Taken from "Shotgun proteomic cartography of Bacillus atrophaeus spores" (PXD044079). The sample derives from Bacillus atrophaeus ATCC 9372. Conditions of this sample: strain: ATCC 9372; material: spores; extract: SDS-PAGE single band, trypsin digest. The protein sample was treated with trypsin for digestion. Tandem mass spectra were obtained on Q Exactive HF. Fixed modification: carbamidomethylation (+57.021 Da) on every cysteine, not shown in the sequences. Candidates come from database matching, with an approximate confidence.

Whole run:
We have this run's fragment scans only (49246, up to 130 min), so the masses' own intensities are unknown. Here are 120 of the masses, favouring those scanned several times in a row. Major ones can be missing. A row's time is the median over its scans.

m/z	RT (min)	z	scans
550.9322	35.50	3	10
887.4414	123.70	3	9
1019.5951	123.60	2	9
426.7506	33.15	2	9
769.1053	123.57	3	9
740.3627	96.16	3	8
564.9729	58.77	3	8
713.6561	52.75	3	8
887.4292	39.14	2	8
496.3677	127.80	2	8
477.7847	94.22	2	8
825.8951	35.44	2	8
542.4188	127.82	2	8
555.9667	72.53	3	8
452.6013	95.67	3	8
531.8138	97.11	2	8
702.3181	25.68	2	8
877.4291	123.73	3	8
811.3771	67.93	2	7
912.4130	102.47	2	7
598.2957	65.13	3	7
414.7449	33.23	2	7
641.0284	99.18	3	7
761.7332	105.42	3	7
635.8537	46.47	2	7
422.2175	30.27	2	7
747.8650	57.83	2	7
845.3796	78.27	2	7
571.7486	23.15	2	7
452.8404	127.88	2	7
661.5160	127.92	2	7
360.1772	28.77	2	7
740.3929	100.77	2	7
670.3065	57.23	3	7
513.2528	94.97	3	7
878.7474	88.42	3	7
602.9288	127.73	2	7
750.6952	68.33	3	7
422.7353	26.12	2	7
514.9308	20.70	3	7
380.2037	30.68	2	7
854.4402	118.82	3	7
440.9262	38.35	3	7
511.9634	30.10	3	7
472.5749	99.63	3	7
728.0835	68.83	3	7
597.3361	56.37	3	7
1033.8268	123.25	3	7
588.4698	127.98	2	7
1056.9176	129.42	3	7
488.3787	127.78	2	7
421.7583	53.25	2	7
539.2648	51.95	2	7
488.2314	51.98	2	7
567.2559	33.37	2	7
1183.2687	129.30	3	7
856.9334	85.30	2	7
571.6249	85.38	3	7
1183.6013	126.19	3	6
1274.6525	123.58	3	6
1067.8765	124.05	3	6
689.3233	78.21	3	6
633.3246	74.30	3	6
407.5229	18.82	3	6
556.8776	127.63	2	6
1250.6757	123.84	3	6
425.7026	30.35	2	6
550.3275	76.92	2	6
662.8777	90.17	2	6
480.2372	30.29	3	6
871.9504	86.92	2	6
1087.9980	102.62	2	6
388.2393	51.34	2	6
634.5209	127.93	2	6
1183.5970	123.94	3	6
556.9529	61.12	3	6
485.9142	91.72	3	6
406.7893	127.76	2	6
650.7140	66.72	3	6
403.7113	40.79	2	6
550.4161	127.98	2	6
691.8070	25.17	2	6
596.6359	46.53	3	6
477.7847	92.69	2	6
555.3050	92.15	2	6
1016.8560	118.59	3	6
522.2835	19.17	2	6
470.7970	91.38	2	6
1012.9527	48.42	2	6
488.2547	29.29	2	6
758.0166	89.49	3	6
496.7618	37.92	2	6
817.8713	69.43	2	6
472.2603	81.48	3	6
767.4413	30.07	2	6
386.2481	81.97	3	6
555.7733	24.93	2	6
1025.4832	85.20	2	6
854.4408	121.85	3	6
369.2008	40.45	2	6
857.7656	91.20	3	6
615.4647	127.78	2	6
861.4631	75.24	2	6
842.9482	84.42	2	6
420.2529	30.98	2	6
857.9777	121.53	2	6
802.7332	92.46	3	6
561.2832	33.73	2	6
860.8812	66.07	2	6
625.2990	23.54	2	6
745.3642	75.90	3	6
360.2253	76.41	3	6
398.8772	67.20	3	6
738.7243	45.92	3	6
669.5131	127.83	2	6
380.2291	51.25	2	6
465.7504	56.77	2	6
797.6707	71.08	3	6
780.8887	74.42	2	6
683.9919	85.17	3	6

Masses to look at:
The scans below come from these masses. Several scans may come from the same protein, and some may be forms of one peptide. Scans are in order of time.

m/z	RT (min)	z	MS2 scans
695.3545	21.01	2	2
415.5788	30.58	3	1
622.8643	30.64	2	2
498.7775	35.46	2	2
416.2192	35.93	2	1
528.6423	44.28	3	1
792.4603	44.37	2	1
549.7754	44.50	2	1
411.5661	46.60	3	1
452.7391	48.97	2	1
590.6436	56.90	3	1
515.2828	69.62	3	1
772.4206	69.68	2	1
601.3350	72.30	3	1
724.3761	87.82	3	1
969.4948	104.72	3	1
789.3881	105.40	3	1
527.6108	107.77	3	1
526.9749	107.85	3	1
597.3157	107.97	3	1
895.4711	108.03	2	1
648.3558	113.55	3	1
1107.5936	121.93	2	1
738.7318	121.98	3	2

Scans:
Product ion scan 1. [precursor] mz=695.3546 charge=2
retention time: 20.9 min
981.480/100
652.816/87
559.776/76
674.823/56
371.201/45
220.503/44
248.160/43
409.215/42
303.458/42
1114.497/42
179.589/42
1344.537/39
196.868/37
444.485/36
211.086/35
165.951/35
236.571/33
Best hit: TGIHPESYKETK
Probability: 90%
Source protein: RNA helicase (BATR1942_21115, A0ABM5M4F1)
Annotation:
ion	m/z
y8	981.480
y9++	559.776
y2	248.160
b4	409.215

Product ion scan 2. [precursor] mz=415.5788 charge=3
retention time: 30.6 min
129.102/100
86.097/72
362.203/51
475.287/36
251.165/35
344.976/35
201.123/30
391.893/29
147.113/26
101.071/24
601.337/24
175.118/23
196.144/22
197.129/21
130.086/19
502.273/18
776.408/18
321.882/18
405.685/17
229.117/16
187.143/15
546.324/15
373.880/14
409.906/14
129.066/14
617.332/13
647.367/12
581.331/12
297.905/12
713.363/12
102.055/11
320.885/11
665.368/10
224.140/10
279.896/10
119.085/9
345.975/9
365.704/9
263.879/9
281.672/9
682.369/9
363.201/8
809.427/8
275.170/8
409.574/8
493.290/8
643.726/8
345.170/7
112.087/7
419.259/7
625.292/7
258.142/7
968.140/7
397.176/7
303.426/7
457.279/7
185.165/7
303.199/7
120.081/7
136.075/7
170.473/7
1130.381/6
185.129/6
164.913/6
Best hit: QIVKETALSQK
Probability: 99%
Source protein: RNA helicase (BATR1942_21115, A0ABM5M4F1)
Annotation:
ion	m/z
y1-H2O	129.102
immonium L/I	86.097
y3	362.203
y4	475.287
y1	147.113
a1	101.071
y1-NH3	130.086
y7	776.408
y5	546.324
p-NH3+++	409.906
y6	647.367
b5-NH3	581.331
immonium E	102.055
b2-H2O	224.140
b6-NH3	682.369
y2	275.170
p-H2O+++	409.574
y9-H2O++	493.290
y2-NH3	258.142
y4-H2O	457.279

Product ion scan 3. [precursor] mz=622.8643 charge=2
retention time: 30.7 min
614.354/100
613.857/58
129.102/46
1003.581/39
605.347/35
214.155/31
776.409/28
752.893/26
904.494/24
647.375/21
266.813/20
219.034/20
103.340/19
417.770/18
Best hit: QIVKETALSQK
Probability: 90%
Source protein: RNA helicase (BATR1942_21115, A0ABM5M4F1)
Annotation:
ion	m/z
p-NH3++	614.354
p-H2O++	613.857
y1-H2O	129.102
y9	1003.581
a2	214.155
y7	776.409
y8	904.494
y6	647.375

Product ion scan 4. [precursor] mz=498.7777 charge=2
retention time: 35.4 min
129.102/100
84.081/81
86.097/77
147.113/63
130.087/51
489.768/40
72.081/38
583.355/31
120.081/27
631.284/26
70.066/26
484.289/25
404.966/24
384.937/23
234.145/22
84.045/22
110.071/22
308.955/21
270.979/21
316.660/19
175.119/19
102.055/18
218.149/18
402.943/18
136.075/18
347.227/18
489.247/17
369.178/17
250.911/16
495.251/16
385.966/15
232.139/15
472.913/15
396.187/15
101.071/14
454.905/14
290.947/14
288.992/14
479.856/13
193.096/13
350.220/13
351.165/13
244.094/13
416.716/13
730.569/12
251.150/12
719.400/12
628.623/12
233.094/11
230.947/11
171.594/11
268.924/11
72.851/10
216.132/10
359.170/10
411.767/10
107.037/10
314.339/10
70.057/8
Best hit: QDGLVHISK
Probability: 99%
Source protein: RNA helicase (BATR1942_21115, A0ABM5M4F1)
Annotation:
ion	m/z
y1-H2O	129.102
immonium K-NH3	84.081
immonium L/I	86.097
y1	147.113
y1-NH3	130.087
p-H2O++	489.768
immonium V	72.081
y5	583.355
y4	484.289
y2	234.145
immonium Q-NH3	84.045
immonium H	110.071
b6-H2O++	316.660
y3	347.227
b5-H2O	495.251
b4-H2O	396.187
a1	101.071
LVH internal	350.220
b2	244.094
b8-H2O++	416.716
y2-H2O	216.132

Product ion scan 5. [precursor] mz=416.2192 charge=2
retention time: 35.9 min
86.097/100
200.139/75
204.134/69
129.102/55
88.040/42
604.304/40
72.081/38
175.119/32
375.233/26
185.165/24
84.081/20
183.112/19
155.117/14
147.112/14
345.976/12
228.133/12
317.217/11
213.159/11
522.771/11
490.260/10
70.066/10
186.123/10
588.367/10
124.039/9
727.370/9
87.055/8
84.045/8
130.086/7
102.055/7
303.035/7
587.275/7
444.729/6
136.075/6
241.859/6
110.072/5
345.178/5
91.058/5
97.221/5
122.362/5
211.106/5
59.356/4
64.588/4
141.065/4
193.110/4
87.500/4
Best hit: NLNDSLR
Probability: 98%
Source protein: RNA helicase (BATR1942_21115, A0ABM5M4F1)
Annotation:
ion	m/z
immonium L/I	86.097
a2	200.139
immonium D	88.040
y5	604.304
y1	175.119
y3	375.233
b2	228.133
y4	490.260
a1	87.055
y5-NH3	587.275
b2-NH3	211.106

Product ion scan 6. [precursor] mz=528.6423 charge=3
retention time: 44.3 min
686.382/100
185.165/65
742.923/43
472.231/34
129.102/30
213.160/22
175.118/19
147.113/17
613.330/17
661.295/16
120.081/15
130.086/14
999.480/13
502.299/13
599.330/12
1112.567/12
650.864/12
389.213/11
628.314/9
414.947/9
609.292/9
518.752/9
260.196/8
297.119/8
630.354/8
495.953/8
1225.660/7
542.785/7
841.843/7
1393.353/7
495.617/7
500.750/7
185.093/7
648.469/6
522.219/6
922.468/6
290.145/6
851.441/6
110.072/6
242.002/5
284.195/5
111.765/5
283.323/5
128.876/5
Best hit: VLAVNRGEKEDILK
Probability: 90%
Source protein: RNA helicase (BATR1942_21115, A0ABM5M4F1)
Annotation:
ion	m/z
y12++	686.382
a2	185.165
y13++	742.923
y1-H2O	129.102
b2	213.160
y1	147.113
y1-NH3	130.086
y11++	650.864
y2	260.196
y13+++ 13C	495.953
y13+++	495.617
b3	284.195

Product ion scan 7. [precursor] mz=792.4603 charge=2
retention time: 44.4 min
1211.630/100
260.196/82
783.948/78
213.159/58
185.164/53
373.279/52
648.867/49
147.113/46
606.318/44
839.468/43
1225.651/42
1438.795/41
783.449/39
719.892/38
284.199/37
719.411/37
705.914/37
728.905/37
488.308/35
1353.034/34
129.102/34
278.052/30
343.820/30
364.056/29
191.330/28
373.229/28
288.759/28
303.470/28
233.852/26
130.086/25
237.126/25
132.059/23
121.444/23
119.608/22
The same neutral mass as scan 6, at another charge and at about the same time. Shared peaks include that scan's b2, b3, y1 and y2.
Best hit: VLAVNRGEKEDILK
Probability: 99%
Source protein: RNA helicase (BATR1942_21115, A0ABM5M4F1)
Annotation:
ion	m/z
b11	1211.630
y2	260.196
p-NH3++	783.948
b2	213.159
a2	185.164
y3	373.279
y1	147.113
b11++	606.318
b8	839.468
p-H2O++	783.449
b3	284.199
b13++	719.411
y4	488.308
y1-H2O	129.102
y1-NH3	130.086

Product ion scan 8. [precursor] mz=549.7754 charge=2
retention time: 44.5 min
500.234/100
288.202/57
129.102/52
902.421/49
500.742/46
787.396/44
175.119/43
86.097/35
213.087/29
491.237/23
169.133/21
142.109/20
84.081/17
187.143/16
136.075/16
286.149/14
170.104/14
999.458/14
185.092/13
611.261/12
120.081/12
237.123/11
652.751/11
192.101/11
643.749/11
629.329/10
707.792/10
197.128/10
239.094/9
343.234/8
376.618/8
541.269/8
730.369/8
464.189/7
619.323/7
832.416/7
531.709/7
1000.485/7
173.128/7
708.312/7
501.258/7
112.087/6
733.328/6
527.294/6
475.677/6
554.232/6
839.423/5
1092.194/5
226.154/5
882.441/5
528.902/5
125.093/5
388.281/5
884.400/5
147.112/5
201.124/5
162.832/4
Best hit: VPDGTEPLDR
Probability: 99%
Source protein: RNA helicase (BATR1942_21115, A0ABM5M4F1)
Annotation:
ion	m/z
y9++	500.234
y8	902.421
y7	787.396
y1	175.119
immonium L/I	86.097
PD internal	213.087
y9-H2O++	491.237
a2	169.133
y9	999.458
PD-CO internal	185.092
y5	629.329
b2	197.128
p-NH3++	541.269
y6	730.369
immonium R-NH3	112.087
y8-H2O	884.400

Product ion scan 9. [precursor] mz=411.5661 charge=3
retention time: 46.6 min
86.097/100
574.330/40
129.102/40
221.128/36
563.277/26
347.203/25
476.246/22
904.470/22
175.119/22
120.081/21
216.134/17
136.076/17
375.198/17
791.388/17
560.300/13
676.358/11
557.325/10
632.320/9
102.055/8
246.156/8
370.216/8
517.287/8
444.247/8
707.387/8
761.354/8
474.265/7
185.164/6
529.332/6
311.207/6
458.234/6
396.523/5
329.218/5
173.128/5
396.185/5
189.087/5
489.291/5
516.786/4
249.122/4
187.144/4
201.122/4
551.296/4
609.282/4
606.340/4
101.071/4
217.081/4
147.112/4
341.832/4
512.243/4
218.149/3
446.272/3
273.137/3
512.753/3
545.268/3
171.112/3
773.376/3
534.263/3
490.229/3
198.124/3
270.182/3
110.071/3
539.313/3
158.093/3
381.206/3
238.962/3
Best hit: ISKLDLSETAR
Probability: 99%
Source protein: RNA helicase (BATR1942_21115, A0ABM5M4F1)
Annotation:
ion	m/z
immonium L/I	86.097
y5	563.277
y3	347.203
y4	476.246
y8	904.470
y1	175.119
SK internal	216.134
y7	791.388
y10++	560.300
y6	676.358
b5	557.325
immonium E	102.055
y2	246.156
b7-H2O++	370.216
SKLD internal	444.247
a5	529.332
b3-H2O	311.207
y4-H2O	458.234
b3	329.218
a2	173.128
SE-CO internal	189.087
y9++	516.786
b2	201.122
y10-H2O++	551.296
SE internal	217.081
y5-H2O++	273.137
y5-H2O	545.268
y7-H2O	773.376
SK-H2O internal	198.124
b5-H2O	539.313
y1-NH3	158.093

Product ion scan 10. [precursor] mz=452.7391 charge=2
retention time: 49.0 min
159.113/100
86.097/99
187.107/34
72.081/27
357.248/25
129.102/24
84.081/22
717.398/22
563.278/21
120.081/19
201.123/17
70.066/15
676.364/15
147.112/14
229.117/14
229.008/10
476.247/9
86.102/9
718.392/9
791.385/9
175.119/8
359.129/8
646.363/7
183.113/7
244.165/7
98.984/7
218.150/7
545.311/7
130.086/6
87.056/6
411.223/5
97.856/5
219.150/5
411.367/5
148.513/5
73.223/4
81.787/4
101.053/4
Against scan 9, this peptide measures about 328.21 Da lighter. Shared peaks include that scan's y1, y4, y5, y6 and y7. Shifted by that mass: scan 9's b5 to 229.117 (b2 here).
Best hit: LDLSETAR
Probability: 99%
Source protein: RNA helicase (BATR1942_21115, A0ABM5M4F1)
Annotation:
ion	m/z
immonium L/I	86.097
y5	563.278
a2	201.123
y6	676.364
b2	229.117
y4	476.247
y7	791.385
y1	175.119
b4-H2O	411.223

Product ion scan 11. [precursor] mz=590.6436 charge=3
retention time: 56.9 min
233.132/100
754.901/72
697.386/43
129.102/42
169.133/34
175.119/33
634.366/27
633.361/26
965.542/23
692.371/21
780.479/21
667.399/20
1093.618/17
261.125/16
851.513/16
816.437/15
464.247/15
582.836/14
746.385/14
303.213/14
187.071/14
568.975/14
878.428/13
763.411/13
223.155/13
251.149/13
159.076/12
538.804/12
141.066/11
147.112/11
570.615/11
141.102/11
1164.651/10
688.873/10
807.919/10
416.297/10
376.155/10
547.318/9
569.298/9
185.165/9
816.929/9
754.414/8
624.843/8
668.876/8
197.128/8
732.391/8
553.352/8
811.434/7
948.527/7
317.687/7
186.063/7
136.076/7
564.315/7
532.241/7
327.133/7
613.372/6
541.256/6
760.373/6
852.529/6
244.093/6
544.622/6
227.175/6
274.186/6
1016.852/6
Best hit: HIIAEQLSDEPSFRK
Probability: 99%
Source protein: RNA helicase (BATR1942_21115, A0ABM5M4F1)
Annotation:
ion	m/z
y1-H2O	129.102
y5	634.366
b6	692.371
y6-NH3	746.385
y2	303.213
y7	878.428
y6	763.411
a2	223.155
b2	251.149
y1	147.112
y14-H2O++	807.919
y14++	816.929
y5++	317.687
b5	564.315
Looks chimeric with: M[Oxidation]IDGATAQNALNHIKR (3+), giving y1 175.119, b2 261.125, b3 376.155, y3 416.297, y4 553.352, y5 667.399, y6 780.479, y7 851.513, y9 1093.618, y10 1164.651

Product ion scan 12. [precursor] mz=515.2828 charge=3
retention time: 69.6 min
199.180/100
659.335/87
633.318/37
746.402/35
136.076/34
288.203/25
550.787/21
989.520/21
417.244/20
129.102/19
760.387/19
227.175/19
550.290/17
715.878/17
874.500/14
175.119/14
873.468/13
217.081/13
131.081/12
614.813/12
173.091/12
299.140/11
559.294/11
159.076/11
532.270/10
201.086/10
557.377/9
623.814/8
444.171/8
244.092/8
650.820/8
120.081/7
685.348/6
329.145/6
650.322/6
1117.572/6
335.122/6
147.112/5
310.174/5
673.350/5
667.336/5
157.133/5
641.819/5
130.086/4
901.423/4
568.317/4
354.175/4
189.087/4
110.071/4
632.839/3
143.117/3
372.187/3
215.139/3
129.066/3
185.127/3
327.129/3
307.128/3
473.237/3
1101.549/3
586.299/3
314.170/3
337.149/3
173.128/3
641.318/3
Best hit: LIAEQDKLTDELR
Probability: 99%
Source protein: RNA helicase (BATR1942_21115, A0ABM5M4F1)
Annotation:
ion	m/z
a2	199.180
y11++	659.335
y5	633.318
y6	746.402
y2	288.203
y9-NH3++	550.787
y8	989.520
y3	417.244
b2	227.175
y9-H2O++	550.290
y12++	715.878
y7	874.500
y1	175.119
TD internal	217.081
y10-H2O++	614.813
AE-CO internal	173.091
y9++	559.294
y4	532.270
AE internal	201.086
y10++	623.814
AEQD internal	444.171
QD internal	244.092
y11-NH3++	650.820
AEQ internal	329.145
y11-H2O++	650.322
y9	1117.572
IA-CO internal	157.133
TD-CO internal	189.087
QDK internal	372.187
LT internal	215.139
IA internal	185.127
IAE internal	314.170
Looks chimeric with: SALSSLYYK (2+), giving y1 147.112, b2 159.076, y2 310.174, y3 473.237, y5 673.350, y6 760.387, y7 873.468

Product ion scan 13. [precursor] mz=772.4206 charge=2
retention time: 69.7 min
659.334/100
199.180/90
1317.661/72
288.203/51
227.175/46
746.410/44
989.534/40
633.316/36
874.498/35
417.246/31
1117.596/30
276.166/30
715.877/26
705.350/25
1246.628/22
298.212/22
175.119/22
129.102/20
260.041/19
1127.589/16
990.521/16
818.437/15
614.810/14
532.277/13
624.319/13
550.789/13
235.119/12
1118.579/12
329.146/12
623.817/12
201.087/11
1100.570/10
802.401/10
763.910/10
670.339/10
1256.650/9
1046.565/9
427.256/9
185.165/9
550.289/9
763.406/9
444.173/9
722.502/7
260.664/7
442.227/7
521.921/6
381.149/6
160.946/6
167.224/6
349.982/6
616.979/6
The same neutral mass as scan 12, at another charge and at about the same time. Shared peaks include that scan's y4, y5, y6, y7, y8, y10++, y11++ and y12++.
Best hit: LIAEQDKLTDELR
Probability: 99%
Source protein: RNA helicase (BATR1942_21115, A0ABM5M4F1)
Annotation:
ion	m/z
y11++	659.334
a2	199.180
y11	1317.661
y2	288.203
b2	227.175
y6	746.410
y8	989.534
y5	633.316
y7	874.498
y3	417.246
y12++	715.877
y10	1246.628
b3	298.212
y1	175.119
b10	1127.589
y10-H2O++	614.810
y4	532.277
y10++ 13C	624.319
AEQ internal	329.146
y10++	623.817
AE internal	201.087
p-NH3++	763.910
b6	670.339
b4	427.256
y9-H2O++	550.289
p-H2O++	763.406
AEQD internal	444.173
IAEQ internal	442.227

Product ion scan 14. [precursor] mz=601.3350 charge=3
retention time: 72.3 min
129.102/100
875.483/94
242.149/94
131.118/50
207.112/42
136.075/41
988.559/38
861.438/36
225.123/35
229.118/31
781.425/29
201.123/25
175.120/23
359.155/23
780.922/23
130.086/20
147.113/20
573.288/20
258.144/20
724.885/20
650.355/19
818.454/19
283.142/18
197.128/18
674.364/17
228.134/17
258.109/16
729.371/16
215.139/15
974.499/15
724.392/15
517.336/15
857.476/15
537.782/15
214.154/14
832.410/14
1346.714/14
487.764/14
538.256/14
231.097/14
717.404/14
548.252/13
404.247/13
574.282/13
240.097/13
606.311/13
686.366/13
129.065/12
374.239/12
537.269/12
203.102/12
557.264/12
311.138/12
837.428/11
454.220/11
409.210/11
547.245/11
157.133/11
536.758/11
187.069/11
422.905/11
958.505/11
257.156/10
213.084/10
Best hit: LQLTTEQIGTAELKEK
Probability: 99%
Source protein: RNA helicase (BATR1942_21115, A0ABM5M4F1)
Annotation:
ion	m/z
y1-H2O	129.102
y8	875.483
b2	242.149
y9	988.559
b2-NH3	225.123
y14++ 13C	781.425
TEQ internal	359.155
y14++	780.922
y1-NH3	130.086
y1	147.113
y2-H2O	258.144
y7	818.454
y13++	724.392
y4	517.336
y8-H2O	857.476
a2	214.154
y12	1346.714
y6	717.404
y3	404.247
b6	686.366

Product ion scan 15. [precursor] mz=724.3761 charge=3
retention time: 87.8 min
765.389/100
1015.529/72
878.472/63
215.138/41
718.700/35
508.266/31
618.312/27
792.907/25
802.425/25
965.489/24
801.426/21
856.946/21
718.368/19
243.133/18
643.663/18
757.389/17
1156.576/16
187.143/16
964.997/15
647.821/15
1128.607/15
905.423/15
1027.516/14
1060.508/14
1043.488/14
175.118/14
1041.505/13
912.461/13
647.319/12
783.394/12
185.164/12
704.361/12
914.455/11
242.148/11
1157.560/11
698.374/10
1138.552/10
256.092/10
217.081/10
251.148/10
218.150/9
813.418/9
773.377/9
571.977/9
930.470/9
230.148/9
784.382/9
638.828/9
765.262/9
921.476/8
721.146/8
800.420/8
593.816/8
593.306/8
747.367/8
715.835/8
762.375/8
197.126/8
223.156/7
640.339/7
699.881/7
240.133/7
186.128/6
Best hit: ELSEKADAQAIHIFSENLR
Probability: 99%
Source protein: RNA helicase (BATR1942_21115, A0ABM5M4F1)
Annotation:
ion	m/z
y6	765.389
y8	1015.529
y7	878.472
a2	215.138
p-NH3+++	718.700
y8++	508.266
y5	618.312
y14++	792.907
y15++	856.946
p-H2O+++	718.368
b2	243.133
y17+++	643.663
y13++	757.389
b11	1156.576
y17++	964.997
b12++ 13C	647.821
y9	1128.607
b10	1043.488
y1	175.118
y16-H2O++	912.461
b12++	647.319
b11-H2O	1138.552
SE internal	217.081
IH internal	251.148
b7	773.377
y14-NH3++	784.382
y16++	921.476
y6-H2O	747.367
IH-CO internal	223.156
b6-H2O	640.339
y12++	699.881

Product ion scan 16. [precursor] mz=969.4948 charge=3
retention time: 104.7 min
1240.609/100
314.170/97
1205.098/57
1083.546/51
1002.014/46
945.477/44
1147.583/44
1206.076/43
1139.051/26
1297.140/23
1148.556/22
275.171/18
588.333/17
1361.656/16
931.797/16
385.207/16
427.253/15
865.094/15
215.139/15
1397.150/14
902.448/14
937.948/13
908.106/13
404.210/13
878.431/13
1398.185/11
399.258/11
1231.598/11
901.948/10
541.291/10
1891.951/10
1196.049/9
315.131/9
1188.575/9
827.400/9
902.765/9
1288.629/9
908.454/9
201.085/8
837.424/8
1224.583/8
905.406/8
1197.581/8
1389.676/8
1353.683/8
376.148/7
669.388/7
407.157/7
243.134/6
Best hit: IAEIADQYISEEKEVLSREDAIEGAK
Probability: 99%
Source protein: RNA helicase (BATR1942_21115, A0ABM5M4F1)
Annotation:
ion	m/z
y22++	1240.609
b3	314.170
y21++	1205.098
y19++	1083.546
y18++	1002.014
y17++	945.477
y20++	1147.583
y20-NH3++	1139.051
y23++	1297.140
y3	275.171
y6	588.333
y24++	1361.656
y25+++	931.797
AEIA internal	385.207
b4	427.253
EI-CO internal	215.139
y16++ 13C	902.448
y4	404.210
a4	399.258
y22-H2O++	1231.598
y16++	901.948
ADQ internal	315.131
y23-NH3++	1288.629
AE internal	201.085
y15++	837.424
DQY internal	407.157
EI internal	243.134

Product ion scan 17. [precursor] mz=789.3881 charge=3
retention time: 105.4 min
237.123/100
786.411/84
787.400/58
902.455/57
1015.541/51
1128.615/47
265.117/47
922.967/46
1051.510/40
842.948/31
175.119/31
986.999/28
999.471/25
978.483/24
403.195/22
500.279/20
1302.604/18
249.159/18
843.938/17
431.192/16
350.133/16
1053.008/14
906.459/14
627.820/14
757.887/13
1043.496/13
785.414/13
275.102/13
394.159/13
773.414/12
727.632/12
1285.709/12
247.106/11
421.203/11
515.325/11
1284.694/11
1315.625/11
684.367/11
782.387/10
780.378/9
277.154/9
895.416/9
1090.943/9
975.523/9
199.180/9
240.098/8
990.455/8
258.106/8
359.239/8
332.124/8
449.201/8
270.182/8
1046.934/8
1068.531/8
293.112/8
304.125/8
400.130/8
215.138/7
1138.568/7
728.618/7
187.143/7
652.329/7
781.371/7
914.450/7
Against scan 8, this peptide measures about 1267.61 Da heavier. The peaks in common include scan 8's y1, y7 and y9.
Best hit: TYEQCIGFLRVPDGTEPLDR
Probability: 99%
Source protein: RNA helicase (BATR1942_21115, A0ABM5M4F1)
Annotation:
ion	m/z
a2	237.123
y14++	786.411
y7	787.400
b2	265.117
y16++	922.967
y18++	1051.510
y15++	842.948
y1	175.119
y17++	986.999
y9	999.471
y17-NH3++	978.483
y4	500.279
y11++	627.820
y13++	757.887
YE-H2O internal	275.102
b3	394.159
b2-H2O	247.106
y12++	684.367
EQ-H2O internal	240.098
EQ internal	258.106
YE internal	293.112
b13-H2O++	781.371
y16-NH3++	914.450

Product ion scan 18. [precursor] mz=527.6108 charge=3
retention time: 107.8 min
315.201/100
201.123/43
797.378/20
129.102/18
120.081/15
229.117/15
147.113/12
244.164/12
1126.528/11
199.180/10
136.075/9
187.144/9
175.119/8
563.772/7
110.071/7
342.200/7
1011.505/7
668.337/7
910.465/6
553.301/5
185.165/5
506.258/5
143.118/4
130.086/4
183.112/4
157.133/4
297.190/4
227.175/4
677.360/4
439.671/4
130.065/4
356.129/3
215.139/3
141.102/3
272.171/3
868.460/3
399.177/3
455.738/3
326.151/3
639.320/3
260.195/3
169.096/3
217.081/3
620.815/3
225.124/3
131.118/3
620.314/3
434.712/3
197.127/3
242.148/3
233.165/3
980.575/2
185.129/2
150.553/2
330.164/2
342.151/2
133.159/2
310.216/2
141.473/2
Best hit: DILLDTIEDSYKR
Probability: 99%
Source protein: RNA helicase (BATR1942_21115, A0ABM5M4F1)
Annotation:
ion	m/z
a2	201.123
y6	797.378
b2	229.117
y9	1126.528
immonium Y	136.075
y1	175.119
y9++	563.772
b3	342.200
y8	1011.505
y5	668.337
y7	910.465
y4	553.301
y8++	506.258
y7++	455.738
y10++ 13C	620.815
y10++	620.314
LDT internal	330.164

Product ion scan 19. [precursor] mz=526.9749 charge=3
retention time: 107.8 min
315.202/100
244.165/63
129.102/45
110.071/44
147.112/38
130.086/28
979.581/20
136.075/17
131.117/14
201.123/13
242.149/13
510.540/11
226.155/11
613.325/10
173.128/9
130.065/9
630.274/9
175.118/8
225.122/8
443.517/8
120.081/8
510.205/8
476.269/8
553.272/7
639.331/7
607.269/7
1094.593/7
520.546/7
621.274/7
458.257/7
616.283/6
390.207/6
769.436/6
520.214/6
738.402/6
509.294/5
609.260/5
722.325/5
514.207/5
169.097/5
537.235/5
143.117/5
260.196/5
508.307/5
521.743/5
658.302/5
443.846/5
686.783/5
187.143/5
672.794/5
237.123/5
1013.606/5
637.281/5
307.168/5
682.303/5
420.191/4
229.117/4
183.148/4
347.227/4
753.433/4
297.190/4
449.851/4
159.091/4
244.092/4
Best hit: LQDPLAELVKIDPK
Probability: 60%
Source protein: RNA helicase (BATR1942_21115, A0ABM5M4F1), if the peptide is right
Annotation:
ion	m/z
y2	244.165
y1-H2O	129.102
y1	147.112
y1-NH3	130.086
b2	242.149
y2-H2O	226.155
b2-NH3	225.122

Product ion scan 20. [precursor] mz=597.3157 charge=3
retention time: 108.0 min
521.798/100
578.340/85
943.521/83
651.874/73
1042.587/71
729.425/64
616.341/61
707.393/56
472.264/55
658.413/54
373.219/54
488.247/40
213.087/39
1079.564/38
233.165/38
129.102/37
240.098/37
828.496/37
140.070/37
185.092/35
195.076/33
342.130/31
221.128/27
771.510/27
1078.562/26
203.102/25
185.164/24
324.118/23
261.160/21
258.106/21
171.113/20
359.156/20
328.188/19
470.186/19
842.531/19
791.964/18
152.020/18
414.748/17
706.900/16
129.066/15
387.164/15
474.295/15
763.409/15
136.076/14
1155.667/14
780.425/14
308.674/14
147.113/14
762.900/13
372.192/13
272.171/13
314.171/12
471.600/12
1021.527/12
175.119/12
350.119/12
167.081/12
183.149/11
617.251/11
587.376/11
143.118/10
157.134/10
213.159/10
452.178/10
Best hit: ETEQFIVDVLKDTPR
Probability: 99%
Source protein: RNA helicase (BATR1942_21115, A0ABM5M4F1)
Annotation:
ion	m/z
y9++	521.798
y10++	578.340
y8	943.521
y11++	651.874
y9	1042.587
y6	729.425
y5	616.341
y12-NH3++	707.393
y8++	472.264
y3	373.219
y4	488.247
b2-H2O	213.087
FI-CO internal	233.165
EQ-H2O internal	240.098
y7	828.496
b3-H2O	342.130
a2	203.102
IV-CO internal	185.164
FI internal	261.160
EQ internal	258.106
TEQ internal	359.156
IVD internal	328.188
b4-H2O	470.186
y7++	414.748
y12-H2O++	706.900
y10	1155.667
y13++	780.425
y5++	308.674
y2	272.171
VDV internal	314.171
y1	175.119
b5-H2O	617.251
IV internal	213.159

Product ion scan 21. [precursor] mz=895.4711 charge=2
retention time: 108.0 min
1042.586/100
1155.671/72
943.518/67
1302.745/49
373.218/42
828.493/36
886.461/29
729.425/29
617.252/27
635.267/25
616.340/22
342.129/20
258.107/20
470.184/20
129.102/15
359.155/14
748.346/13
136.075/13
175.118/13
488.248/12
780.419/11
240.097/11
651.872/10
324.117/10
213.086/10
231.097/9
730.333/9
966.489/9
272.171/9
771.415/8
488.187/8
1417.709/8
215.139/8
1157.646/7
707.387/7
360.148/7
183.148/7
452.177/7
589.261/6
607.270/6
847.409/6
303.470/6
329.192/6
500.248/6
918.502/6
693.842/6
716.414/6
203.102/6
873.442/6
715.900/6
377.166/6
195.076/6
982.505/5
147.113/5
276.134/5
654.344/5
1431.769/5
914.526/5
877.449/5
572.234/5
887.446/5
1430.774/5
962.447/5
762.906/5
The same neutral mass as scan 20, in a different charge state and at about the same time. The peaks in common include scan 20's y5, y6, y7, y8, y9, y10, y11++ and y13++.
Best hit: ETEQFIVDVLKDTPR
Probability: 99%
Source protein: RNA helicase (BATR1942_21115, A0ABM5M4F1)
Annotation:
ion	m/z
y9	1042.586
y10	1155.671
y8	943.518
y11	1302.745
y3	373.218
y7	828.493
p-H2O++	886.461
y6	729.425
b5-H2O	617.252
b5	635.267
y5	616.340
b3-H2O	342.129
EQ internal	258.107
b4-H2O	470.184
TEQ internal	359.155
b6	748.346
y1	175.118
y4	488.248
y13++	780.419
EQ-H2O internal	240.097
y11++	651.872
b2-H2O	213.086
b2	231.097
b6-H2O	730.333
y2	272.171
y13-H2O++	771.415
b12	1417.709
y12-NH3++	707.387
a5	607.270
b7	847.409
a2	203.102
y12++	715.900
QF internal	276.134
b8	962.447

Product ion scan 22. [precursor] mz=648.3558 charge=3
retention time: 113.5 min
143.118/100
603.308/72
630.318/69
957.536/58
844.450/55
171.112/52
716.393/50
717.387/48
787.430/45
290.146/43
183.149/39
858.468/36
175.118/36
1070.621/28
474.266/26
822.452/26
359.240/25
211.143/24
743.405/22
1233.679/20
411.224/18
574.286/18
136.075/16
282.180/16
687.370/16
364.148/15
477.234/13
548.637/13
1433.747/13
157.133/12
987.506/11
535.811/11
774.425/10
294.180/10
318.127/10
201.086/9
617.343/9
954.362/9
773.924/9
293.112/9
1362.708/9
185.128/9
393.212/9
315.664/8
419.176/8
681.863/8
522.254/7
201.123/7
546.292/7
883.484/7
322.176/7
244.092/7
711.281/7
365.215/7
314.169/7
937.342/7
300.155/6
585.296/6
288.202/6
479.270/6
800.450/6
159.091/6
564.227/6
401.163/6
Best hit: GLEPLAEYILTLPKDDR
Probability: 99%
Source protein: RNA helicase (BATR1942_21115, A0ABM5M4F1)
Annotation:
ion	m/z
a2	143.118
y5	630.318
y8	957.536
y7	844.450
b2	171.112
y12++	717.387
y2	290.146
PL-CO internal	183.149
y1	175.118
y9	1070.621
y14++	822.452
PL internal	211.143
y6	743.405
y10	1233.679
EPLA internal	411.224
PLAEY internal	574.286
immonium Y	136.075
PLA internal	282.180
PLAEYI internal	687.370
AEY internal	364.148
LAEY internal	477.234
y14+++	548.637
y12	1433.747
LA-CO internal	157.133
y9++	535.811
y13++ 13C	774.425
AE internal	201.086
y10++	617.343
y13++	773.924
EY internal	293.112
y11	1362.708
LA internal	185.128
y5++	315.664
y11++	681.863
LAE internal	314.169
b3	300.155
y8++	479.270

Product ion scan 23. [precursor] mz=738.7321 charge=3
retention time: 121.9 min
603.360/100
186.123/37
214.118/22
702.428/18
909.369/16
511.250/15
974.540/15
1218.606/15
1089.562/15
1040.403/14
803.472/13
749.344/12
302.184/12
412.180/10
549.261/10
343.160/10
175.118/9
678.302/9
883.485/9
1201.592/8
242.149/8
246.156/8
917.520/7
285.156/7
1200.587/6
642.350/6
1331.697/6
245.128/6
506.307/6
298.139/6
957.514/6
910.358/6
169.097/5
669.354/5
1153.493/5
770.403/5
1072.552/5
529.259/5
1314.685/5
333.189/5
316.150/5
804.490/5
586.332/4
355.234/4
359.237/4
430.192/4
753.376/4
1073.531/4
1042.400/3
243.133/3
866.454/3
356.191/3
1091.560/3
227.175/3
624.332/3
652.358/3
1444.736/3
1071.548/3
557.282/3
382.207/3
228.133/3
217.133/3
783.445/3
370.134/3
Best hit: NVESVIQLLEDGNTVPFIAR
Probability: 99%
Source protein: RNA helicase (BATR1942_21115, A0ABM5M4F1)
Annotation:
ion	m/z
y5	603.360
a2	186.123
b2	214.118
y6	702.428
b5-H2O	511.250
y9	974.540
y11	1218.606
y10	1089.562
y7	803.472
y5++	302.184
b4-H2O	412.180
b3	343.160
y1	175.118
b8	883.485
y11-NH3	1201.592
IQ internal	242.149
y2	246.156
y8	917.520
y11-H2O	1200.587
b6	642.350
y12	1331.697
PF internal	245.128
y4	506.307
VES-H2O internal	298.139
y9-NH3	957.514
b7	770.403
b5	529.259
VES internal	316.150
y5-NH3	586.332
IQL internal	355.234
y3	359.237
b4	430.192
b7-NH3	753.376
LE internal	243.133
b8-NH3	866.454
LL internal	227.175
b6-H2O	624.332
y10-H2O	1071.548
PF-CO internal	217.133

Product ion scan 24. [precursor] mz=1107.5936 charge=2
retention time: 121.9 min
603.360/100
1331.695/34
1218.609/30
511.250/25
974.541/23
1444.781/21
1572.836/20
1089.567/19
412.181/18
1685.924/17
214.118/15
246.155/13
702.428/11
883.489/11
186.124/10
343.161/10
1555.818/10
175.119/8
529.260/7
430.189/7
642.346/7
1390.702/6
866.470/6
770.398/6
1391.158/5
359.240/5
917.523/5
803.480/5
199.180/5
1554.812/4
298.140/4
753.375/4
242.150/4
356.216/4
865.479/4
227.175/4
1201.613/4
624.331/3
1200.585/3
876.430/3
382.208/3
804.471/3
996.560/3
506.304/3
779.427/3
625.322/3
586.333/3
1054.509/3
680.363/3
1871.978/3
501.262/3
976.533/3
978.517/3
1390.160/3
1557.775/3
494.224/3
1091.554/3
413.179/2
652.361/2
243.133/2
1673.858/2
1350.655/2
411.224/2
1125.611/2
Same neutral mass as scan 23, at another charge and at about the same time. Recurring here: that scan's y5, y6, y7, y8, y9, y10, y11 and y12.
Best hit: NVESVIQLLEDGNTVPFIAR
Probability: 99%
Source protein: RNA helicase (BATR1942_21115, A0ABM5M4F1)
Annotation:
ion	m/z
y5	603.360
y12	1331.695
y11	1218.609
b5-H2O	511.250
y9	974.541
y13	1444.781
y14	1572.836
y10	1089.567
b4-H2O	412.181
y15	1685.924
b2	214.118
y2	246.155
y6	702.428
b8	883.489
a2	186.124
b3	343.161
y14-NH3	1555.818
y1	175.119
b5	529.260
b4	430.189
b6	642.346
b8-NH3	866.470
b7	770.398
y3	359.240
y8	917.523
y7	803.480
LL-CO internal	199.180
y14-H2O	1554.812
b7-NH3	753.375
IQ internal	242.150
LLE internal	356.216
b8-H2O	865.479
LL internal	227.175
b6-H2O	624.331
b9	996.560
y4	506.304
b6-NH3	625.322
y5-NH3	586.333
LE internal	243.133
b10	1125.611

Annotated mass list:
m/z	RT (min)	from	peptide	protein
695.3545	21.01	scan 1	TGIHPESYKETK	RNA helicase (A0ABM5M4F1)
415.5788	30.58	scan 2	QIVKETALSQK	RNA helicase (A0ABM5M4F1)
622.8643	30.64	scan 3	QIVKETALSQK	RNA helicase (A0ABM5M4F1)
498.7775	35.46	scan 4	QDGLVHISK	RNA helicase (A0ABM5M4F1)
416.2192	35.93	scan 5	NLNDSLR	RNA helicase (A0ABM5M4F1)
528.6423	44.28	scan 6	VLAVNRGEKEDILK	RNA helicase (A0ABM5M4F1)
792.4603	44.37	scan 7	VLAVNRGEKEDILK	RNA helicase (A0ABM5M4F1)
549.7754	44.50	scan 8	VPDGTEPLDR	RNA helicase (A0ABM5M4F1)
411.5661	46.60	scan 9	ISKLDLSETAR	RNA helicase (A0ABM5M4F1)
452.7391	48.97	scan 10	LDLSETAR	RNA helicase (A0ABM5M4F1)
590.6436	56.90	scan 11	HIIAEQLSDEPSFRK	RNA helicase (A0ABM5M4F1)
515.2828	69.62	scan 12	LIAEQDKLTDELR	RNA helicase (A0ABM5M4F1)
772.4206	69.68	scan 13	LIAEQDKLTDELR	RNA helicase (A0ABM5M4F1)
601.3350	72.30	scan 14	LQLTTEQIGTAELKEK	RNA helicase (A0ABM5M4F1)
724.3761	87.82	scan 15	ELSEKADAQAIHIFSENLR	RNA helicase (A0ABM5M4F1)
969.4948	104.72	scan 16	IAEIADQYISEEKEVLSREDAIEGAK	RNA helicase (A0ABM5M4F1)
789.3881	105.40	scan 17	TYEQCIGFLRVPDGTEPLDR	RNA helicase (A0ABM5M4F1)
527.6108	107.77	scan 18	DILLDTIEDSYKR	RNA helicase (A0ABM5M4F1)
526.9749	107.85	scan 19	LQDPLAELVKIDPK (uncertain)	RNA helicase (A0ABM5M4F1), if the peptide is right
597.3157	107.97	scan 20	ETEQFIVDVLKDTPR	RNA helicase (A0ABM5M4F1)
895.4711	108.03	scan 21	ETEQFIVDVLKDTPR	RNA helicase (A0ABM5M4F1)
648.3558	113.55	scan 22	GLEPLAEYILTLPKDDR	RNA helicase (A0ABM5M4F1)
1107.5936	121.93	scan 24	NVESVIQLLEDGNTVPFIAR	RNA helicase (A0ABM5M4F1)
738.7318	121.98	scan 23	NVESVIQLLEDGNTVPFIAR	RNA helicase (A0ABM5M4F1)

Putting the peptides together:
- Scans 1, 2, 3, 4, 5, 6, 7, 8, 9, 10, 11, 12, 13, 14, 15, 16, 17, 18, 20, 21, 22, 23 and 24: 18 peptides of RNA helicase (BATR1942_21115, A0ABM5M4F1). These scans cover residues 10-40, 77-89, 123-180, 226-239, 267-279, 292-310, 389-403, 473-479, 541-572, 578-604 and 672-680 of its 719 residues. Scan 19 may belong here too.